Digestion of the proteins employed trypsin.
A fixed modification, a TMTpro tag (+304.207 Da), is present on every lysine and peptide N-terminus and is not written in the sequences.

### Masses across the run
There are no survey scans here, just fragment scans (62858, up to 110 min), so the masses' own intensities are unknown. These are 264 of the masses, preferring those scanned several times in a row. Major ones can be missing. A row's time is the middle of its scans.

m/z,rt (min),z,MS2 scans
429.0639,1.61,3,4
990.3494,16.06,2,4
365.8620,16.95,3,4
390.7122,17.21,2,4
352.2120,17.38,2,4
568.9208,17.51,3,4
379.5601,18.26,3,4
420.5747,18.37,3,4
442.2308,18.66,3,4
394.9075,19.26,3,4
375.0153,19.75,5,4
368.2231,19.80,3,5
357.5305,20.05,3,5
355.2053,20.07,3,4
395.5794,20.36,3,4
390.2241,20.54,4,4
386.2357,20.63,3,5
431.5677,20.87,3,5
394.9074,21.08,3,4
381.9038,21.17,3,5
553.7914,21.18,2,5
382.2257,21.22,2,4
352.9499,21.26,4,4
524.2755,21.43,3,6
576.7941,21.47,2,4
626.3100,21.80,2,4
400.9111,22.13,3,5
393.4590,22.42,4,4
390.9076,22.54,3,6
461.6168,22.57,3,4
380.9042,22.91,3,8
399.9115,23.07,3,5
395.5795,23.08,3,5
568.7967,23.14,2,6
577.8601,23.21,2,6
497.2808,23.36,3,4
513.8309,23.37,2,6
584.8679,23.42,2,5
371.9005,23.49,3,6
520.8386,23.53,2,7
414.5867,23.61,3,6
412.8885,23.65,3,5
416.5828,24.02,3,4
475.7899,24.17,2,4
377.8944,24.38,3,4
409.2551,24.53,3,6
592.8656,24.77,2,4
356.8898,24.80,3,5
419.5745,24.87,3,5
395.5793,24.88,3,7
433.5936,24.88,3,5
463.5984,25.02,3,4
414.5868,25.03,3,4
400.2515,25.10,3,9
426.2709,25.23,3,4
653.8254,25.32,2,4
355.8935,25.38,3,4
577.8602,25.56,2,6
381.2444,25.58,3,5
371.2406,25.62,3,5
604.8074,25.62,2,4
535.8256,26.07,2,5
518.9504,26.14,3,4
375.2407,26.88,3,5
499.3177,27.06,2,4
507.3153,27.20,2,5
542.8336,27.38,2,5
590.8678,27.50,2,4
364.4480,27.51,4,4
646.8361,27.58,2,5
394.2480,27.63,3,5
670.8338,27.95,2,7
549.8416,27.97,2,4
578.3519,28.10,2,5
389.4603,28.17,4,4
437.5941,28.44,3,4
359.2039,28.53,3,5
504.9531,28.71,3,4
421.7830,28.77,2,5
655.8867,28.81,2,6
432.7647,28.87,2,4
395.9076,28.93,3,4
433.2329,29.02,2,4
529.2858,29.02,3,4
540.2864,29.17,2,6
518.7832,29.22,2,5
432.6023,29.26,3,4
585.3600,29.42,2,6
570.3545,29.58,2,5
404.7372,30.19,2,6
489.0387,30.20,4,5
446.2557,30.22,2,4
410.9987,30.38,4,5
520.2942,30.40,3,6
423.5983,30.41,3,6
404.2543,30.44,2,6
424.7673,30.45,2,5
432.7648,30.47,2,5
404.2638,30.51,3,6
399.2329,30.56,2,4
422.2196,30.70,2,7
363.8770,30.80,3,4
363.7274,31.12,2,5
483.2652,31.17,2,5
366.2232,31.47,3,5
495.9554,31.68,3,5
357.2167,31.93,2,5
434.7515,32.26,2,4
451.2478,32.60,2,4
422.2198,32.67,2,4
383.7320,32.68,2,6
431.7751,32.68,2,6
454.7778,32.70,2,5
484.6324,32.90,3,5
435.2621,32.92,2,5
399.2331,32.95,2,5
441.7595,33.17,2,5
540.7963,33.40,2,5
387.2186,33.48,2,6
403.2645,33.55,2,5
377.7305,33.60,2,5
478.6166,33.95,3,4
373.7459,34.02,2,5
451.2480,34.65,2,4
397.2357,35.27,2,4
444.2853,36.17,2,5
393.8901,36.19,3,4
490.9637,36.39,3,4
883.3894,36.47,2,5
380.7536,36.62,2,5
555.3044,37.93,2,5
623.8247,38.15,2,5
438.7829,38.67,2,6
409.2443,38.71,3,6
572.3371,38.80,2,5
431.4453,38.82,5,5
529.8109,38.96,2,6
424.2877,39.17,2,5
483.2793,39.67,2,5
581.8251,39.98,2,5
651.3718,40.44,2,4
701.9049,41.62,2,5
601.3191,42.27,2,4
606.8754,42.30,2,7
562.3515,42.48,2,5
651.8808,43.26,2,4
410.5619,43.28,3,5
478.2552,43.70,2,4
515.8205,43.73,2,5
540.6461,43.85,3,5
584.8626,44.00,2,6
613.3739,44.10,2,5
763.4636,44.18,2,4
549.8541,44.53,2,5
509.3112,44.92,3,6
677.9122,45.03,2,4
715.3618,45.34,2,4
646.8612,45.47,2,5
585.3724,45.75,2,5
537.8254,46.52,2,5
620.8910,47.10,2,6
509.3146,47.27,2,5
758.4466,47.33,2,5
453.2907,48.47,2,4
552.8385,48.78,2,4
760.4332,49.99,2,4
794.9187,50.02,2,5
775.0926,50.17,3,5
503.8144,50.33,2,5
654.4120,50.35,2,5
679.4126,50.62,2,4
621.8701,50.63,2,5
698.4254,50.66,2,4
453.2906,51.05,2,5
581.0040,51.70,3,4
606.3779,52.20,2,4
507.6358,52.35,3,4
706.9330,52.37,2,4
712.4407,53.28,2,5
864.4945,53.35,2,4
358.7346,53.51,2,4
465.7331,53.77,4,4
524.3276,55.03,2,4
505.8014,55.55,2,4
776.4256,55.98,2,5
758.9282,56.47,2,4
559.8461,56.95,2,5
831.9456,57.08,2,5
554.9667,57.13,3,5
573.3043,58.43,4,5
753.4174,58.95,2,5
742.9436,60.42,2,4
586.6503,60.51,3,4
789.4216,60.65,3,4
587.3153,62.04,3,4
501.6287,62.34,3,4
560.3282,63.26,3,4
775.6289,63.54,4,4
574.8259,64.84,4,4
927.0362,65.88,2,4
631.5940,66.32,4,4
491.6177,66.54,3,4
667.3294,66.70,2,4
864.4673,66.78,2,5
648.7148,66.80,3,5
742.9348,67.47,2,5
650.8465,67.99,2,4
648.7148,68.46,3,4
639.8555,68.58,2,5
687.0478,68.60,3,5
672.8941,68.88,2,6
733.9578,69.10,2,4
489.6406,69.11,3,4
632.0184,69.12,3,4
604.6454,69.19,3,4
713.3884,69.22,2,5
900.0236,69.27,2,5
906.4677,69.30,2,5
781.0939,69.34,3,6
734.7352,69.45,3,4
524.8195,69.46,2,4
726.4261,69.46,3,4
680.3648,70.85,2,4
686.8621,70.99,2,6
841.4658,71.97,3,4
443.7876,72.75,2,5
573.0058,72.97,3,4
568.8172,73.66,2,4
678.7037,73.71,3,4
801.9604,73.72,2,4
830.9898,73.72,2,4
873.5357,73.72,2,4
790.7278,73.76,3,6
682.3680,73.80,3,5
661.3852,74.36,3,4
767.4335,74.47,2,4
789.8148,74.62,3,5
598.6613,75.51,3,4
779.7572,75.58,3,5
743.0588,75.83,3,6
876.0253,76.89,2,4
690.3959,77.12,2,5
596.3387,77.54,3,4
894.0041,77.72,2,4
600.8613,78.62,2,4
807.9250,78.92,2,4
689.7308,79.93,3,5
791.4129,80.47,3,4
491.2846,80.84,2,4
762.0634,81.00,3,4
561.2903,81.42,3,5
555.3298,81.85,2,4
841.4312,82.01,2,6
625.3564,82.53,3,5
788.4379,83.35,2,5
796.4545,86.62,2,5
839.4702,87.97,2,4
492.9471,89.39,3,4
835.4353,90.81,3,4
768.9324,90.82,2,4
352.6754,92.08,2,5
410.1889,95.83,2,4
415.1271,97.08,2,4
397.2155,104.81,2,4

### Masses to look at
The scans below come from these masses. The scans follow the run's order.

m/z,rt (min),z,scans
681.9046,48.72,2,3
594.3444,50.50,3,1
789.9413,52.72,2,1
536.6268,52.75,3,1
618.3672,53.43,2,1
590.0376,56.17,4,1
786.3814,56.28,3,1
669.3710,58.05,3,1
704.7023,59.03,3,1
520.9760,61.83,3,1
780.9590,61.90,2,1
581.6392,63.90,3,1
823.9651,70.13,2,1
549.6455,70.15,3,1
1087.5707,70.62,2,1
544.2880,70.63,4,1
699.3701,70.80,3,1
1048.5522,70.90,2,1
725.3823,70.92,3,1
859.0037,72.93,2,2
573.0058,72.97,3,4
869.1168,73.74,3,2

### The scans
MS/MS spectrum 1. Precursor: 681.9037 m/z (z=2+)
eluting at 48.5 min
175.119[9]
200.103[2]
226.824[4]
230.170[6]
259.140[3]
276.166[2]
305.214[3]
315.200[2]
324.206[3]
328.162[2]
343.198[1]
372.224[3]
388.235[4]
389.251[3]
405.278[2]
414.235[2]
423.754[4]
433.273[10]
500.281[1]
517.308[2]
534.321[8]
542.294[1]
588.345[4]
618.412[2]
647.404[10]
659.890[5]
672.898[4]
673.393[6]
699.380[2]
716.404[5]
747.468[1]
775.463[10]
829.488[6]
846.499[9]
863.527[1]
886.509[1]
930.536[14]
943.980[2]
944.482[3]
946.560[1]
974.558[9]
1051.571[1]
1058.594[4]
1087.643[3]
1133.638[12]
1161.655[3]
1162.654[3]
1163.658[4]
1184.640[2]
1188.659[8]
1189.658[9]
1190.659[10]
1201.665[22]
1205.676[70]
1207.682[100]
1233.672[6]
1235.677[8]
Shortlist: {"QTLQAQLTR": "99%"}
Peak assignments: 175.119 y1, 259.140 y2-NH3, 276.166 y2, 305.214 whole tag, 328.162 QAQ internal, 343.198 TLQ internal, 372.224 y3-NH3, 389.251 y3, 405.278 a1, 414.235 TLQA internal, 433.273 b1, 500.281 y4-NH3, 517.308 y4, 534.321 b2, 588.345 y5, 647.404 b3, 672.898 precursor-H2O++, 673.393 precursor-NH3++, 699.380 y6-NH3, 716.404 y6, 747.468 a4, 775.463 b4, 829.488 y7, 846.499 b5, 930.536 y8, 946.560 a6, 974.558 b6, 1087.643 b7

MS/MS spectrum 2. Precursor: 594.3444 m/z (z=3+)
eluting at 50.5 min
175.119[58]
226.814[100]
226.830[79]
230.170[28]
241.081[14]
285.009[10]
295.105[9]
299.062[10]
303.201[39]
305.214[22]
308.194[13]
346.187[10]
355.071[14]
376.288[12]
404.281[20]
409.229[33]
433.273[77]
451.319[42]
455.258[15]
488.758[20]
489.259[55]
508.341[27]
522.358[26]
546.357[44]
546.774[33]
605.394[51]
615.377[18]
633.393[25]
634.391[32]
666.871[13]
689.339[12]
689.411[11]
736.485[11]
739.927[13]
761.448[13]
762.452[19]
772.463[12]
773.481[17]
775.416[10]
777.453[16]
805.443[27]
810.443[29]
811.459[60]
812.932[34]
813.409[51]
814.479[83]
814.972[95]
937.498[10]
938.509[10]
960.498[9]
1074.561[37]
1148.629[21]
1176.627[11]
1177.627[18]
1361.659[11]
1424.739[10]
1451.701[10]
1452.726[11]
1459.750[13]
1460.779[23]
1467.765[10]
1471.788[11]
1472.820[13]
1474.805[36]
Shortlist: {"DRDFVAPAPGK": "90%"}
Peak assignments: 303.201 y3++, 305.214 whole tag, 346.187 b3++, 451.319 y1, 508.341 y2, 605.394 y3, 773.481 y5, 937.498 b5, 938.509 b5 isotope, 1148.629 a8, 1176.627 b8

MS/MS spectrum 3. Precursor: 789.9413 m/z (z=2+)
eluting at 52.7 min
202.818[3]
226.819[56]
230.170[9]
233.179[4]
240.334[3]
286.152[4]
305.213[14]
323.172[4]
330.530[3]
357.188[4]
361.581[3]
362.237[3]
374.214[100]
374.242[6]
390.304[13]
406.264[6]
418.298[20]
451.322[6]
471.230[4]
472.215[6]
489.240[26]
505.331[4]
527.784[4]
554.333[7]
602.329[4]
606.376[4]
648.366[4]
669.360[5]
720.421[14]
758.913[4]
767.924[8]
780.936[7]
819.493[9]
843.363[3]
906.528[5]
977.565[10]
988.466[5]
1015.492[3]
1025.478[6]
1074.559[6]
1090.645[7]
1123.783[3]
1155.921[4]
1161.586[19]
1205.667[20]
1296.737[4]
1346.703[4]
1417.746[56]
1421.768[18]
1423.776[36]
Shortlist: {"ISTNVSAIN(+0.98)AQR": "99%"}
Peak assignments: 286.152 y2-NH3, 305.213 whole tag, 357.188 y3-NH3, 374.214 y3, 390.304 a1, 418.298 b1, 471.230 y4-H2O, 472.215 y4-NH3, 489.240 y4, 505.331 b2, 602.329 y5, 606.376 b3, 720.421 b4, 780.936 precursor-H2O++, 819.493 b5, 906.528 b6, 977.565 b7, 1074.559 y10, 1090.645 b8, 1161.586 y11, 1205.667 b9

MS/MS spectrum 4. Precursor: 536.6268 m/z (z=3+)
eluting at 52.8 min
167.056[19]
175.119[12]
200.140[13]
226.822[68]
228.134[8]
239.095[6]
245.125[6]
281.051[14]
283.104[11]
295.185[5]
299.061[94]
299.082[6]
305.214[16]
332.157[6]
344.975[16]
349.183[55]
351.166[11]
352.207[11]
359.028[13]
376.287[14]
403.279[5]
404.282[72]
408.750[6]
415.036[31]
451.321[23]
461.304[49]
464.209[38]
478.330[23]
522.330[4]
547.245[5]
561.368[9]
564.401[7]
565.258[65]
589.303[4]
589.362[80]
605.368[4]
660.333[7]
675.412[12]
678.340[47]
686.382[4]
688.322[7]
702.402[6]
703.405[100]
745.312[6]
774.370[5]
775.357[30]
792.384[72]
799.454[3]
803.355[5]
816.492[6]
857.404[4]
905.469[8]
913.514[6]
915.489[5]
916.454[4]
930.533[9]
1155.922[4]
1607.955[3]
Shortlist: {"VGQNLNLTDSSR": "99%"}
Peak assignments: 175.119 y1, 200.140 NL-CO internal, 228.134 NL internal, 245.125 y2-NH3, 305.214 whole tag, 332.157 y3-NH3, 349.183 y3, 376.287 a1, 404.282 b1, 461.304 b2, 464.209 y4, 547.245 y5-H2O, 561.368 a3, 565.258 y5, 589.362 b3, 660.333 y6-H2O, 675.412 a4, 678.340 y6, 686.382 b4-NH3, 703.405 b4, 774.370 y7-H2O, 775.357 y7-NH3, 792.384 y7, 816.492 b5, 905.469 y8, 930.533 b6

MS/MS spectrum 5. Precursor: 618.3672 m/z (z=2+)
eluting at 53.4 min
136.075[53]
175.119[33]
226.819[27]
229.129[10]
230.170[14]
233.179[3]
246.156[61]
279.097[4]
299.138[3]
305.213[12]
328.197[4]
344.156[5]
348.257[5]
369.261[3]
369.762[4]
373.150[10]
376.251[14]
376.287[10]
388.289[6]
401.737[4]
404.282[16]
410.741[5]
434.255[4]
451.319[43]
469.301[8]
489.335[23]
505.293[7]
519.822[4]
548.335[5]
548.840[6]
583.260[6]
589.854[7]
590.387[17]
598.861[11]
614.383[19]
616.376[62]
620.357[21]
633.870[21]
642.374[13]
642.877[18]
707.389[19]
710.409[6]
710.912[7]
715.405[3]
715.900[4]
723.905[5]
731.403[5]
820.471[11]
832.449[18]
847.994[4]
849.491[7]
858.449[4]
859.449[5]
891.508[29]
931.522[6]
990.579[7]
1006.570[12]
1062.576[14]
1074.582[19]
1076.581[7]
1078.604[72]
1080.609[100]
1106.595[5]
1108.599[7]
Shortlist: {"VTDSLAVAR": "99%"}
Peak assignments: 175.119 y1, 229.129 y2-NH3, 246.156 y2, 305.213 whole tag, 328.197 y3-NH3, 376.287 a1, 404.282 b1, 616.376 y6, 620.357 b3, 707.389 b4, 731.403 y7, 820.471 b5, 832.449 y8, 891.508 b6, 990.579 b7

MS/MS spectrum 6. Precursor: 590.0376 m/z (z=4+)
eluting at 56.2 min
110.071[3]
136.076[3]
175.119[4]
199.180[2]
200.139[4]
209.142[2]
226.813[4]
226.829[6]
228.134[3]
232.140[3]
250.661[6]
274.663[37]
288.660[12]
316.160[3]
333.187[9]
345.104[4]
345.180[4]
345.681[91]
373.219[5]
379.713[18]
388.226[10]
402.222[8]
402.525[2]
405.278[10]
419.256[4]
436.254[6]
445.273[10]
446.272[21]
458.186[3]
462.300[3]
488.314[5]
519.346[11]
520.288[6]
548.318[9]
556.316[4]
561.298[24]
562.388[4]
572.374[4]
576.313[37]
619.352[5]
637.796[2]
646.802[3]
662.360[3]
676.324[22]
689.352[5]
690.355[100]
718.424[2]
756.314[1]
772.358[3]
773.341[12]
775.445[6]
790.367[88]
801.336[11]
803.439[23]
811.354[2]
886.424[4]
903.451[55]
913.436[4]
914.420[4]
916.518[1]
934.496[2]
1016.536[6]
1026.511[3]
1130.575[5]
Shortlist: {"NHYYEGHSMESVVFPTR": "90%"}
Peak assignments: 110.071 immonium H, 136.076 immonium Y, 175.119 y1, 373.219 y3, 402.525 b7+++, 419.256 b1, 520.288 y4, 556.316 b2, 619.352 y5, 637.796 b8-H2O++, 646.802 b8++, 718.424 y6, 811.354 b11-H2O++, 934.496 y8

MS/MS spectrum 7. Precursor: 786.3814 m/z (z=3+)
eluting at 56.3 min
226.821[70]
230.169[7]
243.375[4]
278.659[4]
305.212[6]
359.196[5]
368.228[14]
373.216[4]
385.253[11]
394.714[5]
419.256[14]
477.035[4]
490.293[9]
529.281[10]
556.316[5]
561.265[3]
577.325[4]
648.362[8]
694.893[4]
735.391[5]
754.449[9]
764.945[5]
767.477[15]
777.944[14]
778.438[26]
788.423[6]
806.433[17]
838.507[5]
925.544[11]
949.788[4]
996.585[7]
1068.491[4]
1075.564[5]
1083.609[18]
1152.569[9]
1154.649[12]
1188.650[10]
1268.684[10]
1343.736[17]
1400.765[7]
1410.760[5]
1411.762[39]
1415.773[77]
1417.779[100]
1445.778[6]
The same neutral mass as scan 6, at another charge and at about the same time. Shared peaks include scan 6's b1, b2 and y3.
Shortlist: {"NHYYEGHSMESVVFPTR": "90%"}
Peak assignments: 278.659 b2++, 305.212 whole tag, 373.216 y3, 394.714 y7-NH3++, 419.256 b1, 556.316 b2, 788.423 y7-NH3, 1068.491 b6, 1152.569 y10
Probable co-eluting peptide: NASASAPTALPLR [z=2] - 385.253 y3, 490.293 b2, 577.325 b3, 648.362 b4, 735.391 b5, 767.477 y7, 806.433 b6, 838.507 y8, 925.544 y9, 1075.564 b9, 1083.609 y11, 1154.649 y12, 1188.650 b10

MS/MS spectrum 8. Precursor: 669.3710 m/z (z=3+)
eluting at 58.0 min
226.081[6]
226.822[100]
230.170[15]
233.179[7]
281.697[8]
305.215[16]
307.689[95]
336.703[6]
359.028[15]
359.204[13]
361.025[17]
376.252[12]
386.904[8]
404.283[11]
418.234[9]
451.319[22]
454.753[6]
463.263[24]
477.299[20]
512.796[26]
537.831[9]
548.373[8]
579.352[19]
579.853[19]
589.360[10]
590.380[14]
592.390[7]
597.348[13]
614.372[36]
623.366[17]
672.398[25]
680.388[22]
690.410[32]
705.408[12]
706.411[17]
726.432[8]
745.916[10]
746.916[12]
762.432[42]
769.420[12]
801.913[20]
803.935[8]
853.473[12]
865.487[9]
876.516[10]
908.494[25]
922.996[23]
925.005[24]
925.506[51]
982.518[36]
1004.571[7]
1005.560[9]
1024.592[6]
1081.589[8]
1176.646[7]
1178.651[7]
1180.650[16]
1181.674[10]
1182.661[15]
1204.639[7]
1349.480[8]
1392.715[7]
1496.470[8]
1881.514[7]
Shortlist: {"VGGATYQ(+0.98)VPVDVRPSR": "99%"}
Peak assignments: 305.215 whole tag, 307.689 y5++, 359.204 y3, 404.283 b1, 454.753 y8-NH3++, 463.263 y8++, 512.796 y9++, 589.360 b4, 597.348 y5-NH3, 614.372 y5, 672.398 b5-H2O, 690.410 b5, 801.913 y15++, 853.473 b6, 908.494 y8-NH3, 925.506 y8, 982.518 b7, 1024.592 y9, 1081.589 b8, 1178.651 b9, 1392.715 b11

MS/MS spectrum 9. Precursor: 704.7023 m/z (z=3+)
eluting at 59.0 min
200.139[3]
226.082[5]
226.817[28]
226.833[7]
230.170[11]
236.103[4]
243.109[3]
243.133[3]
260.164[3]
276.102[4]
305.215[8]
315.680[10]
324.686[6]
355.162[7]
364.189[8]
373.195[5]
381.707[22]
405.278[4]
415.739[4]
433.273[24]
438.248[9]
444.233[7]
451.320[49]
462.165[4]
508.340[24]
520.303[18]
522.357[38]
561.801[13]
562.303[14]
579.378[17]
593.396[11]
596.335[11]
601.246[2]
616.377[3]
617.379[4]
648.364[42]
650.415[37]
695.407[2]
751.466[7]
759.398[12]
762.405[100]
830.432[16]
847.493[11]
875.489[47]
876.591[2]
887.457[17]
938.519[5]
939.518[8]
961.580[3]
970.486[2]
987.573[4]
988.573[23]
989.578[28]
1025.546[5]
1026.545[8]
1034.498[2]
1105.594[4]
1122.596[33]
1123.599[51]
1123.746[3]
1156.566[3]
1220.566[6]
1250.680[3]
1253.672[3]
Shortlist: {"QYYAGM(+15.99)ADLEAAGK": "99%"}
Peak assignments: 276.102 AGM(+15.99) internal, 305.215 whole tag, 405.278 a1, 433.273 b1, 451.320 y1, 508.340 y2, 579.378 y3, 596.335 b2, 650.415 y4, 759.398 b3, 830.432 b4, 887.457 b5, 1034.498 b6, 1220.566 b8

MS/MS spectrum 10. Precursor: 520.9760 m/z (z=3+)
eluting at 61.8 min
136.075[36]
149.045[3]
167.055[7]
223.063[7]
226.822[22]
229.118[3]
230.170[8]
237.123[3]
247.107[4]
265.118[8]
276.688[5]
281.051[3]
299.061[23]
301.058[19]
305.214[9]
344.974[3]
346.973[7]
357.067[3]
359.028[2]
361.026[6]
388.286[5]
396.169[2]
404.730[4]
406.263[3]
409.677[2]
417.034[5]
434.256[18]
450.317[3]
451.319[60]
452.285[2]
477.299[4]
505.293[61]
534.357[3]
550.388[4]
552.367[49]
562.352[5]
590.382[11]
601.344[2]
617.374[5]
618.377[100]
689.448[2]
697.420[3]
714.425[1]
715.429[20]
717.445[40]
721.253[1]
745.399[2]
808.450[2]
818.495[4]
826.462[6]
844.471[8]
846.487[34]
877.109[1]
Shortlist: {"EALVEYTK": "99%"}
Peak assignments: 136.075 immonium Y, 229.118 VE internal, 237.123 YT-CO internal, 247.107 YT-H2O internal, 265.118 YT internal, 276.688 y2++, 305.214 whole tag, 406.263 a1, 434.256 b1, 451.319 y1, 477.299 a2, 505.293 b2, 534.357 y2-H2O, 552.367 y2, 590.382 a3, 618.377 b3, 689.448 a4, 697.420 y3-H2O, 715.429 y3, 717.445 b4, 818.495 a5, 826.462 y4-H2O, 844.471 y4, 846.487 b5

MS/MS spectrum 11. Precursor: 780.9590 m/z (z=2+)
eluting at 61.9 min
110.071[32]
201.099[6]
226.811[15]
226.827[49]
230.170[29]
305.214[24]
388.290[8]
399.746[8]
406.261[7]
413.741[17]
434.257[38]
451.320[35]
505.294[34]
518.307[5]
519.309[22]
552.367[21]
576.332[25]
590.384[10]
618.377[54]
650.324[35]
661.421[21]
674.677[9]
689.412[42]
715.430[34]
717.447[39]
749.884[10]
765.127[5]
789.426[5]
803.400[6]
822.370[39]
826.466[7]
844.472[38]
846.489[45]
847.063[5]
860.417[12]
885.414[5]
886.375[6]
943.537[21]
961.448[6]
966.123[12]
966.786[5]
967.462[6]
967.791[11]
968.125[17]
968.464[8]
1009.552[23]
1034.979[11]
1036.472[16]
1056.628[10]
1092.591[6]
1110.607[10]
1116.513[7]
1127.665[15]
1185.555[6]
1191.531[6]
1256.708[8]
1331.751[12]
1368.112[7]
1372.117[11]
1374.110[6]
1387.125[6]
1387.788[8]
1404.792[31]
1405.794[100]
The same neutral mass as scan 10, in a different charge state and at about the same time. The peaks in common include scan 10's b2, b3, b4, b5, y1, y2, y3 and y4.
Shortlist: {"EALVEYTK": "99%"}
Peak assignments: 305.214 whole tag, 406.261 a1, 434.257 b1, 451.320 y1, 505.294 b2, 552.367 y2, 590.384 a3, 618.377 b3, 715.430 y3, 717.447 b4, 826.466 y4-H2O, 844.472 y4, 846.489 b5, 943.537 y5, 1009.552 b6, 1056.628 y6, 1092.591 b7-H2O, 1110.607 b7, 1127.665 y7

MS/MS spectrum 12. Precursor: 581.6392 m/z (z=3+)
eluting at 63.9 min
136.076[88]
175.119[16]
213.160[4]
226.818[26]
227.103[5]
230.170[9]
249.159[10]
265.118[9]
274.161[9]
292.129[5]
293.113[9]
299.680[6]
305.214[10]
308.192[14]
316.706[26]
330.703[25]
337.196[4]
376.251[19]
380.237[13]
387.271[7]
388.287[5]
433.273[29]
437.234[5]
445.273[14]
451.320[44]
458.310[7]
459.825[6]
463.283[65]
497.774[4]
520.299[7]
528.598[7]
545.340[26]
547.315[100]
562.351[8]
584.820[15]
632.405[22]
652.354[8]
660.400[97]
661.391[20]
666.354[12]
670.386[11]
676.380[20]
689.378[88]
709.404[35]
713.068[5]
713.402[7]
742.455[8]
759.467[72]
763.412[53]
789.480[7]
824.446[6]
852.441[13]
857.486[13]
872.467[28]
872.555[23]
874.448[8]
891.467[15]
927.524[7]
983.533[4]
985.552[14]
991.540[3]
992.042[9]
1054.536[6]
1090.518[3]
Shortlist: {"ASPEYQSMSALVR": "99%"}
Peak assignments: 136.076 immonium Y, 175.119 y1, 305.214 whole tag, 376.251 b1, 387.271 y3, 437.234 y8-H2O++, 445.273 b2-H2O, 458.310 y4, 463.283 b2, 545.340 y5, 676.380 y6, 689.378 b4, 763.412 y7, 824.446 a5, 852.441 b5, 874.448 y8-NH3, 891.467 y8, 1054.536 y9

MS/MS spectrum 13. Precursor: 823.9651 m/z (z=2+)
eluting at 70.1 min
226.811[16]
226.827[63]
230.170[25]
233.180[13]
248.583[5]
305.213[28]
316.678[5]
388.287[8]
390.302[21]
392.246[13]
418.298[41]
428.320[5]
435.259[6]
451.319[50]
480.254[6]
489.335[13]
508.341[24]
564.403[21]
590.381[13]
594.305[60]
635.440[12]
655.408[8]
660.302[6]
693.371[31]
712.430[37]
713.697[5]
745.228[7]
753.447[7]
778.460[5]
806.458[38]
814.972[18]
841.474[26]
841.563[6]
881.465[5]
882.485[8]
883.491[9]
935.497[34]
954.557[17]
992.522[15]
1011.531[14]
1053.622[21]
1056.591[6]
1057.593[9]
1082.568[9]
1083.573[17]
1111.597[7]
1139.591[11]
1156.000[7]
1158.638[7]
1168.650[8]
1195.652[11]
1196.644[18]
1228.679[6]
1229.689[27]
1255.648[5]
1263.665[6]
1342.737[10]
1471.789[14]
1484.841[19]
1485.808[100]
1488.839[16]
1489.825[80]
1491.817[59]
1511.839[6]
Shortlist: {"SSDVLEGFGK": "99%"}
Peak assignments: 305.213 whole tag, 392.246 b1, 451.319 y1, 508.341 y2, 594.305 b3, 655.408 y3, 693.371 b4, 712.430 y4, 778.460 a5, 806.458 b5, 841.474 y5, 935.497 b6, 954.557 y6, 992.522 b7, 1053.622 y7, 1111.597 a8, 1139.591 b8, 1168.650 y8
Probable co-eluting peptide: IATYEEALK [z=2] - 489.335 b2, 564.403 y2, 590.381 b3, 635.440 y3, 753.447 b4, 882.485 b5, 1011.531 b6, 1056.591 y6, 1082.568 b7, 1195.652 b8, 1228.679 y8

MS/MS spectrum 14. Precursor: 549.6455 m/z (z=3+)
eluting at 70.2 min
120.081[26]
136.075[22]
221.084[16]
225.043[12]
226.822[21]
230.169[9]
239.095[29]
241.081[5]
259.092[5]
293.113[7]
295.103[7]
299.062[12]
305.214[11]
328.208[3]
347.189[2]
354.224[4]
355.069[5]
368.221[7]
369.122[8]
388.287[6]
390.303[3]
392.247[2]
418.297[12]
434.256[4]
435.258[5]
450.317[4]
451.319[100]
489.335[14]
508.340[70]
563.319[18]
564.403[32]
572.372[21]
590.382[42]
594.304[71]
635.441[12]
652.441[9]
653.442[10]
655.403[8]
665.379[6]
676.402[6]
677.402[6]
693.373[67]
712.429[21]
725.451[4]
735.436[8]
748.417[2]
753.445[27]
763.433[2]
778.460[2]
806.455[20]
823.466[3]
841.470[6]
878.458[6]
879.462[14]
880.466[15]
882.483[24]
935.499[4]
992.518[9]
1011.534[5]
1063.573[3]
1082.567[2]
The same neutral mass as scan 13, at another charge and at about the same time. Recurring here: scan 13's b5, b6, b7, y1, y2, y3, y4 and y5.
Shortlist: {"SSDVLEGFGK": "99%"}
Peak assignments: 120.081 immonium F, 305.214 whole tag, 328.208 y3++, 392.247 b1, 451.319 y1, 508.340 y2, 594.304 b3, 655.403 y3, 665.379 a4, 693.373 b4, 712.429 y4, 778.460 a5, 806.455 b5, 823.466 y5-H2O, 841.470 y5, 935.499 b6, 992.518 b7

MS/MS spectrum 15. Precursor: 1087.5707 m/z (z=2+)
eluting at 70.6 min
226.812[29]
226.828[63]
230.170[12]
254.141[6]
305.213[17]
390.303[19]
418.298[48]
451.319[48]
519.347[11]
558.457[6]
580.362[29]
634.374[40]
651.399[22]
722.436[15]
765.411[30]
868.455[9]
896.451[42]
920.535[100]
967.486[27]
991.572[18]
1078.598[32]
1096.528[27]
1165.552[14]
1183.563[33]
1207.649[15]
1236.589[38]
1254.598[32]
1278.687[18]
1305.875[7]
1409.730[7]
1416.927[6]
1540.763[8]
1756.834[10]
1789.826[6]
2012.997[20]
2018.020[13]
Shortlist: {"ITDMMAESAPTAAEK": "99%"}
Peak assignments: 305.213 whole tag, 390.303 a1, 418.298 b1, 451.319 y1, 519.347 b2, 580.362 y2, 634.374 b3, 651.399 y3, 722.436 y4, 765.411 b4, 868.455 a5, 896.451 b5, 920.535 y6, 967.486 b6, 991.572 y7, 1078.598 y8, 1096.528 b7, 1165.552 b8-H2O, 1183.563 b8, 1207.649 y9, 1236.589 b9-H2O, 1254.598 b9, 1278.687 y10, 1409.730 y11, 1540.763 y12, 1756.834 y14

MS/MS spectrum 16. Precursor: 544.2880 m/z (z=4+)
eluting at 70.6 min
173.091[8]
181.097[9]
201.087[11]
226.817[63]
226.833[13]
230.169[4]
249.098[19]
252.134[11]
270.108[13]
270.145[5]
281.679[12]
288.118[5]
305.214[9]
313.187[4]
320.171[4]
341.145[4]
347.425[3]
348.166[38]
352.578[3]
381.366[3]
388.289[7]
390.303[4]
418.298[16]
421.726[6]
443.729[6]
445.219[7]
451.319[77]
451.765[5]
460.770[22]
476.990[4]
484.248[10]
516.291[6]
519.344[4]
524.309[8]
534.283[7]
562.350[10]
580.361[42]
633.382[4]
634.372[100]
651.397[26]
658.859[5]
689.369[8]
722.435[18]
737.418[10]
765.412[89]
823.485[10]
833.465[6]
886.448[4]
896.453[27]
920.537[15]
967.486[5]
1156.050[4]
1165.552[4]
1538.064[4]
The same neutral mass as scan 15, in a different charge state and at about the same time. Shared peaks include scan 15's b4, b5, b6, y1, y2, y3, y4 and y6.
Shortlist: {"ITDMMAESAPTAAEK": "99%"}
Peak assignments: 173.091 TA internal, 201.087 AE internal, 252.134 APT-H2O internal, 270.108 AES-H2O internal, 270.145 APT internal, 281.679 y2-H2O++, 288.118 AES internal, 305.214 whole tag, 390.303 a1, 418.298 b1, 451.319 y1, 451.765 y6-H2O++, 460.770 y6++, 519.344 b2, 562.350 y2-H2O, 580.361 y2, 633.382 y3-H2O, 634.372 b3, 651.397 y3, 722.435 y4, 737.418 a4, 765.412 b4, 823.485 y5, 896.453 b5, 920.537 y6, 967.486 b6, 1165.552 b8-H2O

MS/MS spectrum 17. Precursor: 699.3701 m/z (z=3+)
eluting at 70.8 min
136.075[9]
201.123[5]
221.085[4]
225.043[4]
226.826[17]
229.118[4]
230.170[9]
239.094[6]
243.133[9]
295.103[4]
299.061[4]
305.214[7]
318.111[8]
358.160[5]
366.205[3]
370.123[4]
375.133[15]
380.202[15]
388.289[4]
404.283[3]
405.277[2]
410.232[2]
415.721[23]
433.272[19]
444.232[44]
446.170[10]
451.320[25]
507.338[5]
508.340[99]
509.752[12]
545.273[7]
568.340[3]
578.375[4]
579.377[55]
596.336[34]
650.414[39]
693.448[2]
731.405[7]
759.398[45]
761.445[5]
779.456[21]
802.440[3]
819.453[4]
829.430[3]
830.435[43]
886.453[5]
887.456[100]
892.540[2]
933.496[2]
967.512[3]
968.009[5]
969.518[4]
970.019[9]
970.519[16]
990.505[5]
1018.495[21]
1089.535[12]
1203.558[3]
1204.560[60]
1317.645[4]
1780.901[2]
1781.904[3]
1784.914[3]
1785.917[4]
Relative to scan 9, this peptide measures about 16.00 Da lighter. Shared peaks include that scan's b2, b3, b4, b5, y1, y2, y3 and y4. Shifted by that mass: that scan's b6 to 1018.495, b8 to 1204.560.
Shortlist: {"QYYAGMADLEAAGK": "99%"}
Peak assignments: 136.075 immonium Y, 201.123 DL-CO internal, 229.118 DL internal, 243.133 LE internal, 305.214 whole tag, 318.111 MAD internal, 358.160 DLE internal, 375.133 GMAD internal, 405.277 a1, 433.272 b1, 451.320 y1, 508.340 y2, 568.340 a2, 579.377 y3, 596.336 b2, 650.414 y4, 731.405 a3, 759.398 b3, 761.445 y5-H2O, 779.456 y5, 802.440 a4, 830.435 b4, 887.456 b5, 892.540 y6, 990.505 a6, 1018.495 b6, 1089.535 b7, 1204.560 b8, 1317.645 b9

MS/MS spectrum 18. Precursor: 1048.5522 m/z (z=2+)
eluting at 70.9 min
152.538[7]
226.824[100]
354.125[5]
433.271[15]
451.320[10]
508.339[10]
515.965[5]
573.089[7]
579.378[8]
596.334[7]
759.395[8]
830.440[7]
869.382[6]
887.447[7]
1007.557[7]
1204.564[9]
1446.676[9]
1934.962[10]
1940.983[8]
The same neutral mass as scan 17, at another charge and at about the same time. Recurring here: scan 17's b2, b3, b4, b5, b8, y1, y2 and y3.
Shortlist: {"QYYAGMADLEAAGK": "99%"}
Peak assignments: 433.271 b1, 451.320 y1, 508.339 y2, 579.378 y3, 596.334 b2, 759.395 b3, 830.440 b4, 887.447 b5, 1007.557 y7, 1204.564 b8, 1446.676 b10

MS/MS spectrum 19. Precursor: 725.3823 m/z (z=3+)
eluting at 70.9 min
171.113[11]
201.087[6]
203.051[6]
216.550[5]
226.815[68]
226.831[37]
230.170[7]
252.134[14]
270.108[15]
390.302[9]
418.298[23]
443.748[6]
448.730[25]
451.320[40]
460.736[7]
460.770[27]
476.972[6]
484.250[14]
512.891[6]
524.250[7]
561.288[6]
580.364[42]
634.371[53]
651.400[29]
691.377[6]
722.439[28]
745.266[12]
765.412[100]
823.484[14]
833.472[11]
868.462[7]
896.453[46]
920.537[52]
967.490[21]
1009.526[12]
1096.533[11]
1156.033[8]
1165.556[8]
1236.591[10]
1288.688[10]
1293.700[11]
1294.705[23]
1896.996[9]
The same neutral mass as scan 15, in a different charge state and at about the same time. Recurring here: that scan's b5, b6, b7, y1, y2, y3, y4 and y6.
Shortlist: {"ITDMMAESAPTAAEK": "99%"}
Peak assignments: 201.087 AE internal, 390.302 a1, 418.298 b1, 451.320 y1, 460.770 y6++, 580.364 y2, 634.371 b3, 651.400 y3, 722.439 y4, 765.412 b4, 823.484 y5, 868.462 a5, 896.453 b5, 920.537 y6, 967.490 b6, 1096.533 b7, 1165.556 b8-H2O, 1236.591 b9-H2O

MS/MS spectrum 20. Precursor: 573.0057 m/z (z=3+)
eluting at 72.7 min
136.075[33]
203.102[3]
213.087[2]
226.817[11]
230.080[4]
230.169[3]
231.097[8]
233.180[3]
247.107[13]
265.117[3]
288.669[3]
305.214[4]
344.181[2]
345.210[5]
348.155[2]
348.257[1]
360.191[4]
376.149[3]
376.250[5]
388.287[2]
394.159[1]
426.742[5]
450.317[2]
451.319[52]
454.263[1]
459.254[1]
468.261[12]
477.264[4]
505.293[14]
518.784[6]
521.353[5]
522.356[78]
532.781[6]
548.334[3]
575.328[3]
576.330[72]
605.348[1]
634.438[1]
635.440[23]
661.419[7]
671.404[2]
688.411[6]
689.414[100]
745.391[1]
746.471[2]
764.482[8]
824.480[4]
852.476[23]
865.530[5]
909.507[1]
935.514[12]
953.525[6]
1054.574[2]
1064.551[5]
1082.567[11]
Shortlist: {"AEALYTEIAK": "99%"}
Peak assignments: 136.075 immonium Y, 203.102 TE-CO internal, 213.087 TE-H2O internal, 231.097 TE internal, 247.107 YT-H2O internal, 265.117 YT internal, 305.214 whole tag, 344.181 TEI internal, 348.257 a1, 376.149 YTE-H2O internal, 376.250 b1, 394.159 YTE internal, 451.319 y1, 505.293 b2, 522.356 y2, 548.334 a3, 576.330 b3, 635.440 y3, 661.419 a4, 671.404 b4-H2O, 689.414 b4, 746.471 y4-H2O, 764.482 y4, 824.480 a5, 852.476 b5, 865.530 y5, 935.514 b6-H2O, 953.525 b6, 1054.574 a7, 1064.551 b7-H2O, 1082.567 b7

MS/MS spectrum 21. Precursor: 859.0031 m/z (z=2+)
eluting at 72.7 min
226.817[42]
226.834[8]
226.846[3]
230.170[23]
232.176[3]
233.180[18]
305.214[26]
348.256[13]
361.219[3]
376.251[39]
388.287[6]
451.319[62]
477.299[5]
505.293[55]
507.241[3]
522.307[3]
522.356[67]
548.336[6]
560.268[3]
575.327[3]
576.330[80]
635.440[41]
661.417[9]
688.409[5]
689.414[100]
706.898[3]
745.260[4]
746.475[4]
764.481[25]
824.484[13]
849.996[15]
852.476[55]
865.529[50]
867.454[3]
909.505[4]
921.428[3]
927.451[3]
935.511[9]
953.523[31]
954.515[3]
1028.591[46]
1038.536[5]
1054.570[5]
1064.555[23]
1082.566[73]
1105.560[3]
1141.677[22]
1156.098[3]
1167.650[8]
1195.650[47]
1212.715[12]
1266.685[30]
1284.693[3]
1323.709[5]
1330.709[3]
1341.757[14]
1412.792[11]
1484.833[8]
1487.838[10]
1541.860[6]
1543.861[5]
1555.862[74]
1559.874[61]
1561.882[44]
The same neutral mass as scan 20, in a different charge state and at about the same time. The peaks in common include that scan's b5, b6, b7, y1, y2, y3, y4 and y5.
Shortlist: {"AEALYTEIAK": "99%"}
Peak assignments: 305.214 whole tag, 348.256 a1, 376.251 b1, 451.319 y1, 477.299 a2, 505.293 b2, 507.241 LYTE internal, 522.356 y2, 548.336 a3, 576.330 b3, 635.440 y3, 661.417 a4, 689.414 b4, 746.475 y4-H2O, 764.481 y4, 824.484 a5, 849.996 precursor-H2O++, 852.476 b5, 865.529 y5, 935.511 b6-H2O, 953.523 b6, 1028.591 y6, 1054.570 a7, 1064.555 b7-H2O, 1082.566 b7, 1141.677 y7, 1167.650 a8, 1195.650 b8, 1212.715 y8, 1266.685 b9, 1341.757 y9

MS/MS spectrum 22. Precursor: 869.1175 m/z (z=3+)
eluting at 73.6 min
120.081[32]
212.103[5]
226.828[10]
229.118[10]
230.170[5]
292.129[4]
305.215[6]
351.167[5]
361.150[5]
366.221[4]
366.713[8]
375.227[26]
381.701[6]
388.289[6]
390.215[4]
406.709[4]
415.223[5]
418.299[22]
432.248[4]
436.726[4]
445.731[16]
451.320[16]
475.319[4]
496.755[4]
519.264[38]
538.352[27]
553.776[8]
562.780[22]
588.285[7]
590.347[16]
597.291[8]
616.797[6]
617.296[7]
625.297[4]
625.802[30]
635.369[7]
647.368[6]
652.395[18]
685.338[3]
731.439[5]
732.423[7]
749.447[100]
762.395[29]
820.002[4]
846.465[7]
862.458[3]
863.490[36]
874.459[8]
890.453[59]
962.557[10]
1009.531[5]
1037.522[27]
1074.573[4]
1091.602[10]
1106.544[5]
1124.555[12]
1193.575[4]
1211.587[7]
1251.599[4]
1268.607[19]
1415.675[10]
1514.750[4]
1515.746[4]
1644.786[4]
Shortlist: {"IGDGDQFSSGFVEVNPNSK": "99%"}
Peak assignments: 120.081 immonium F, 212.103 NP internal, 229.118 VE internal, 292.129 SGF internal, 305.215 whole tag, 366.221 y4-H2O++, 366.713 y4-NH3++, 375.227 y4++, 418.299 b1, 432.248 y5++, 451.320 y1, 475.319 b2, 538.352 y2, 590.347 b3, 635.369 y3-NH3, 647.368 b4, 652.395 y3, 731.439 y4-H2O, 732.423 y4-NH3, 749.447 y4, 762.395 b5, 846.465 y5-NH3, 862.458 a6, 863.490 y5, 890.453 b6, 962.557 y6, 1009.531 a7, 1037.522 b7, 1074.573 y7-NH3, 1091.602 y7, 1106.544 b8-H2O, 1124.555 b8, 1193.575 b9-H2O, 1211.587 b9, 1268.607 b10, 1415.675 b11, 1514.750 b12, 1515.746 b12 isotope

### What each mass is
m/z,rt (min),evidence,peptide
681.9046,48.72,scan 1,QTLQAQLTR
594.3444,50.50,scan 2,DRDFVAPAPGK
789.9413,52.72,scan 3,ISTNVSAIN(+0.98)AQR
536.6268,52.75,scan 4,VGQNLNLTDSSR
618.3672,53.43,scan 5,VTDSLAVAR
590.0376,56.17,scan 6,NHYYEGHSMESVVFPTR
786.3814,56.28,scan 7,NHYYEGHSMESVVFPTR
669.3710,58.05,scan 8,VGGATYQ(+0.98)VPVDVRPSR
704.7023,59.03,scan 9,QYYAGM(+15.99)ADLEAAGK
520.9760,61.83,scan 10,EALVEYTK
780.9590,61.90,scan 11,EALVEYTK
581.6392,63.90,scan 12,ASPEYQSMSALVR
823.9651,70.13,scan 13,SSDVLEGFGK
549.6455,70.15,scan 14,SSDVLEGFGK
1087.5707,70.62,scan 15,ITDMMAESAPTAAEK
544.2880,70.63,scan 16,ITDMMAESAPTAAEK
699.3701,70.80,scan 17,QYYAGMADLEAAGK
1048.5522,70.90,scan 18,QYYAGMADLEAAGK
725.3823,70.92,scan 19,ITDMMAESAPTAAEK
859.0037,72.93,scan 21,AEALYTEIAK
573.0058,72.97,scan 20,AEALYTEIAK
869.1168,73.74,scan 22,IGDGDQFSSGFVEVNPNSK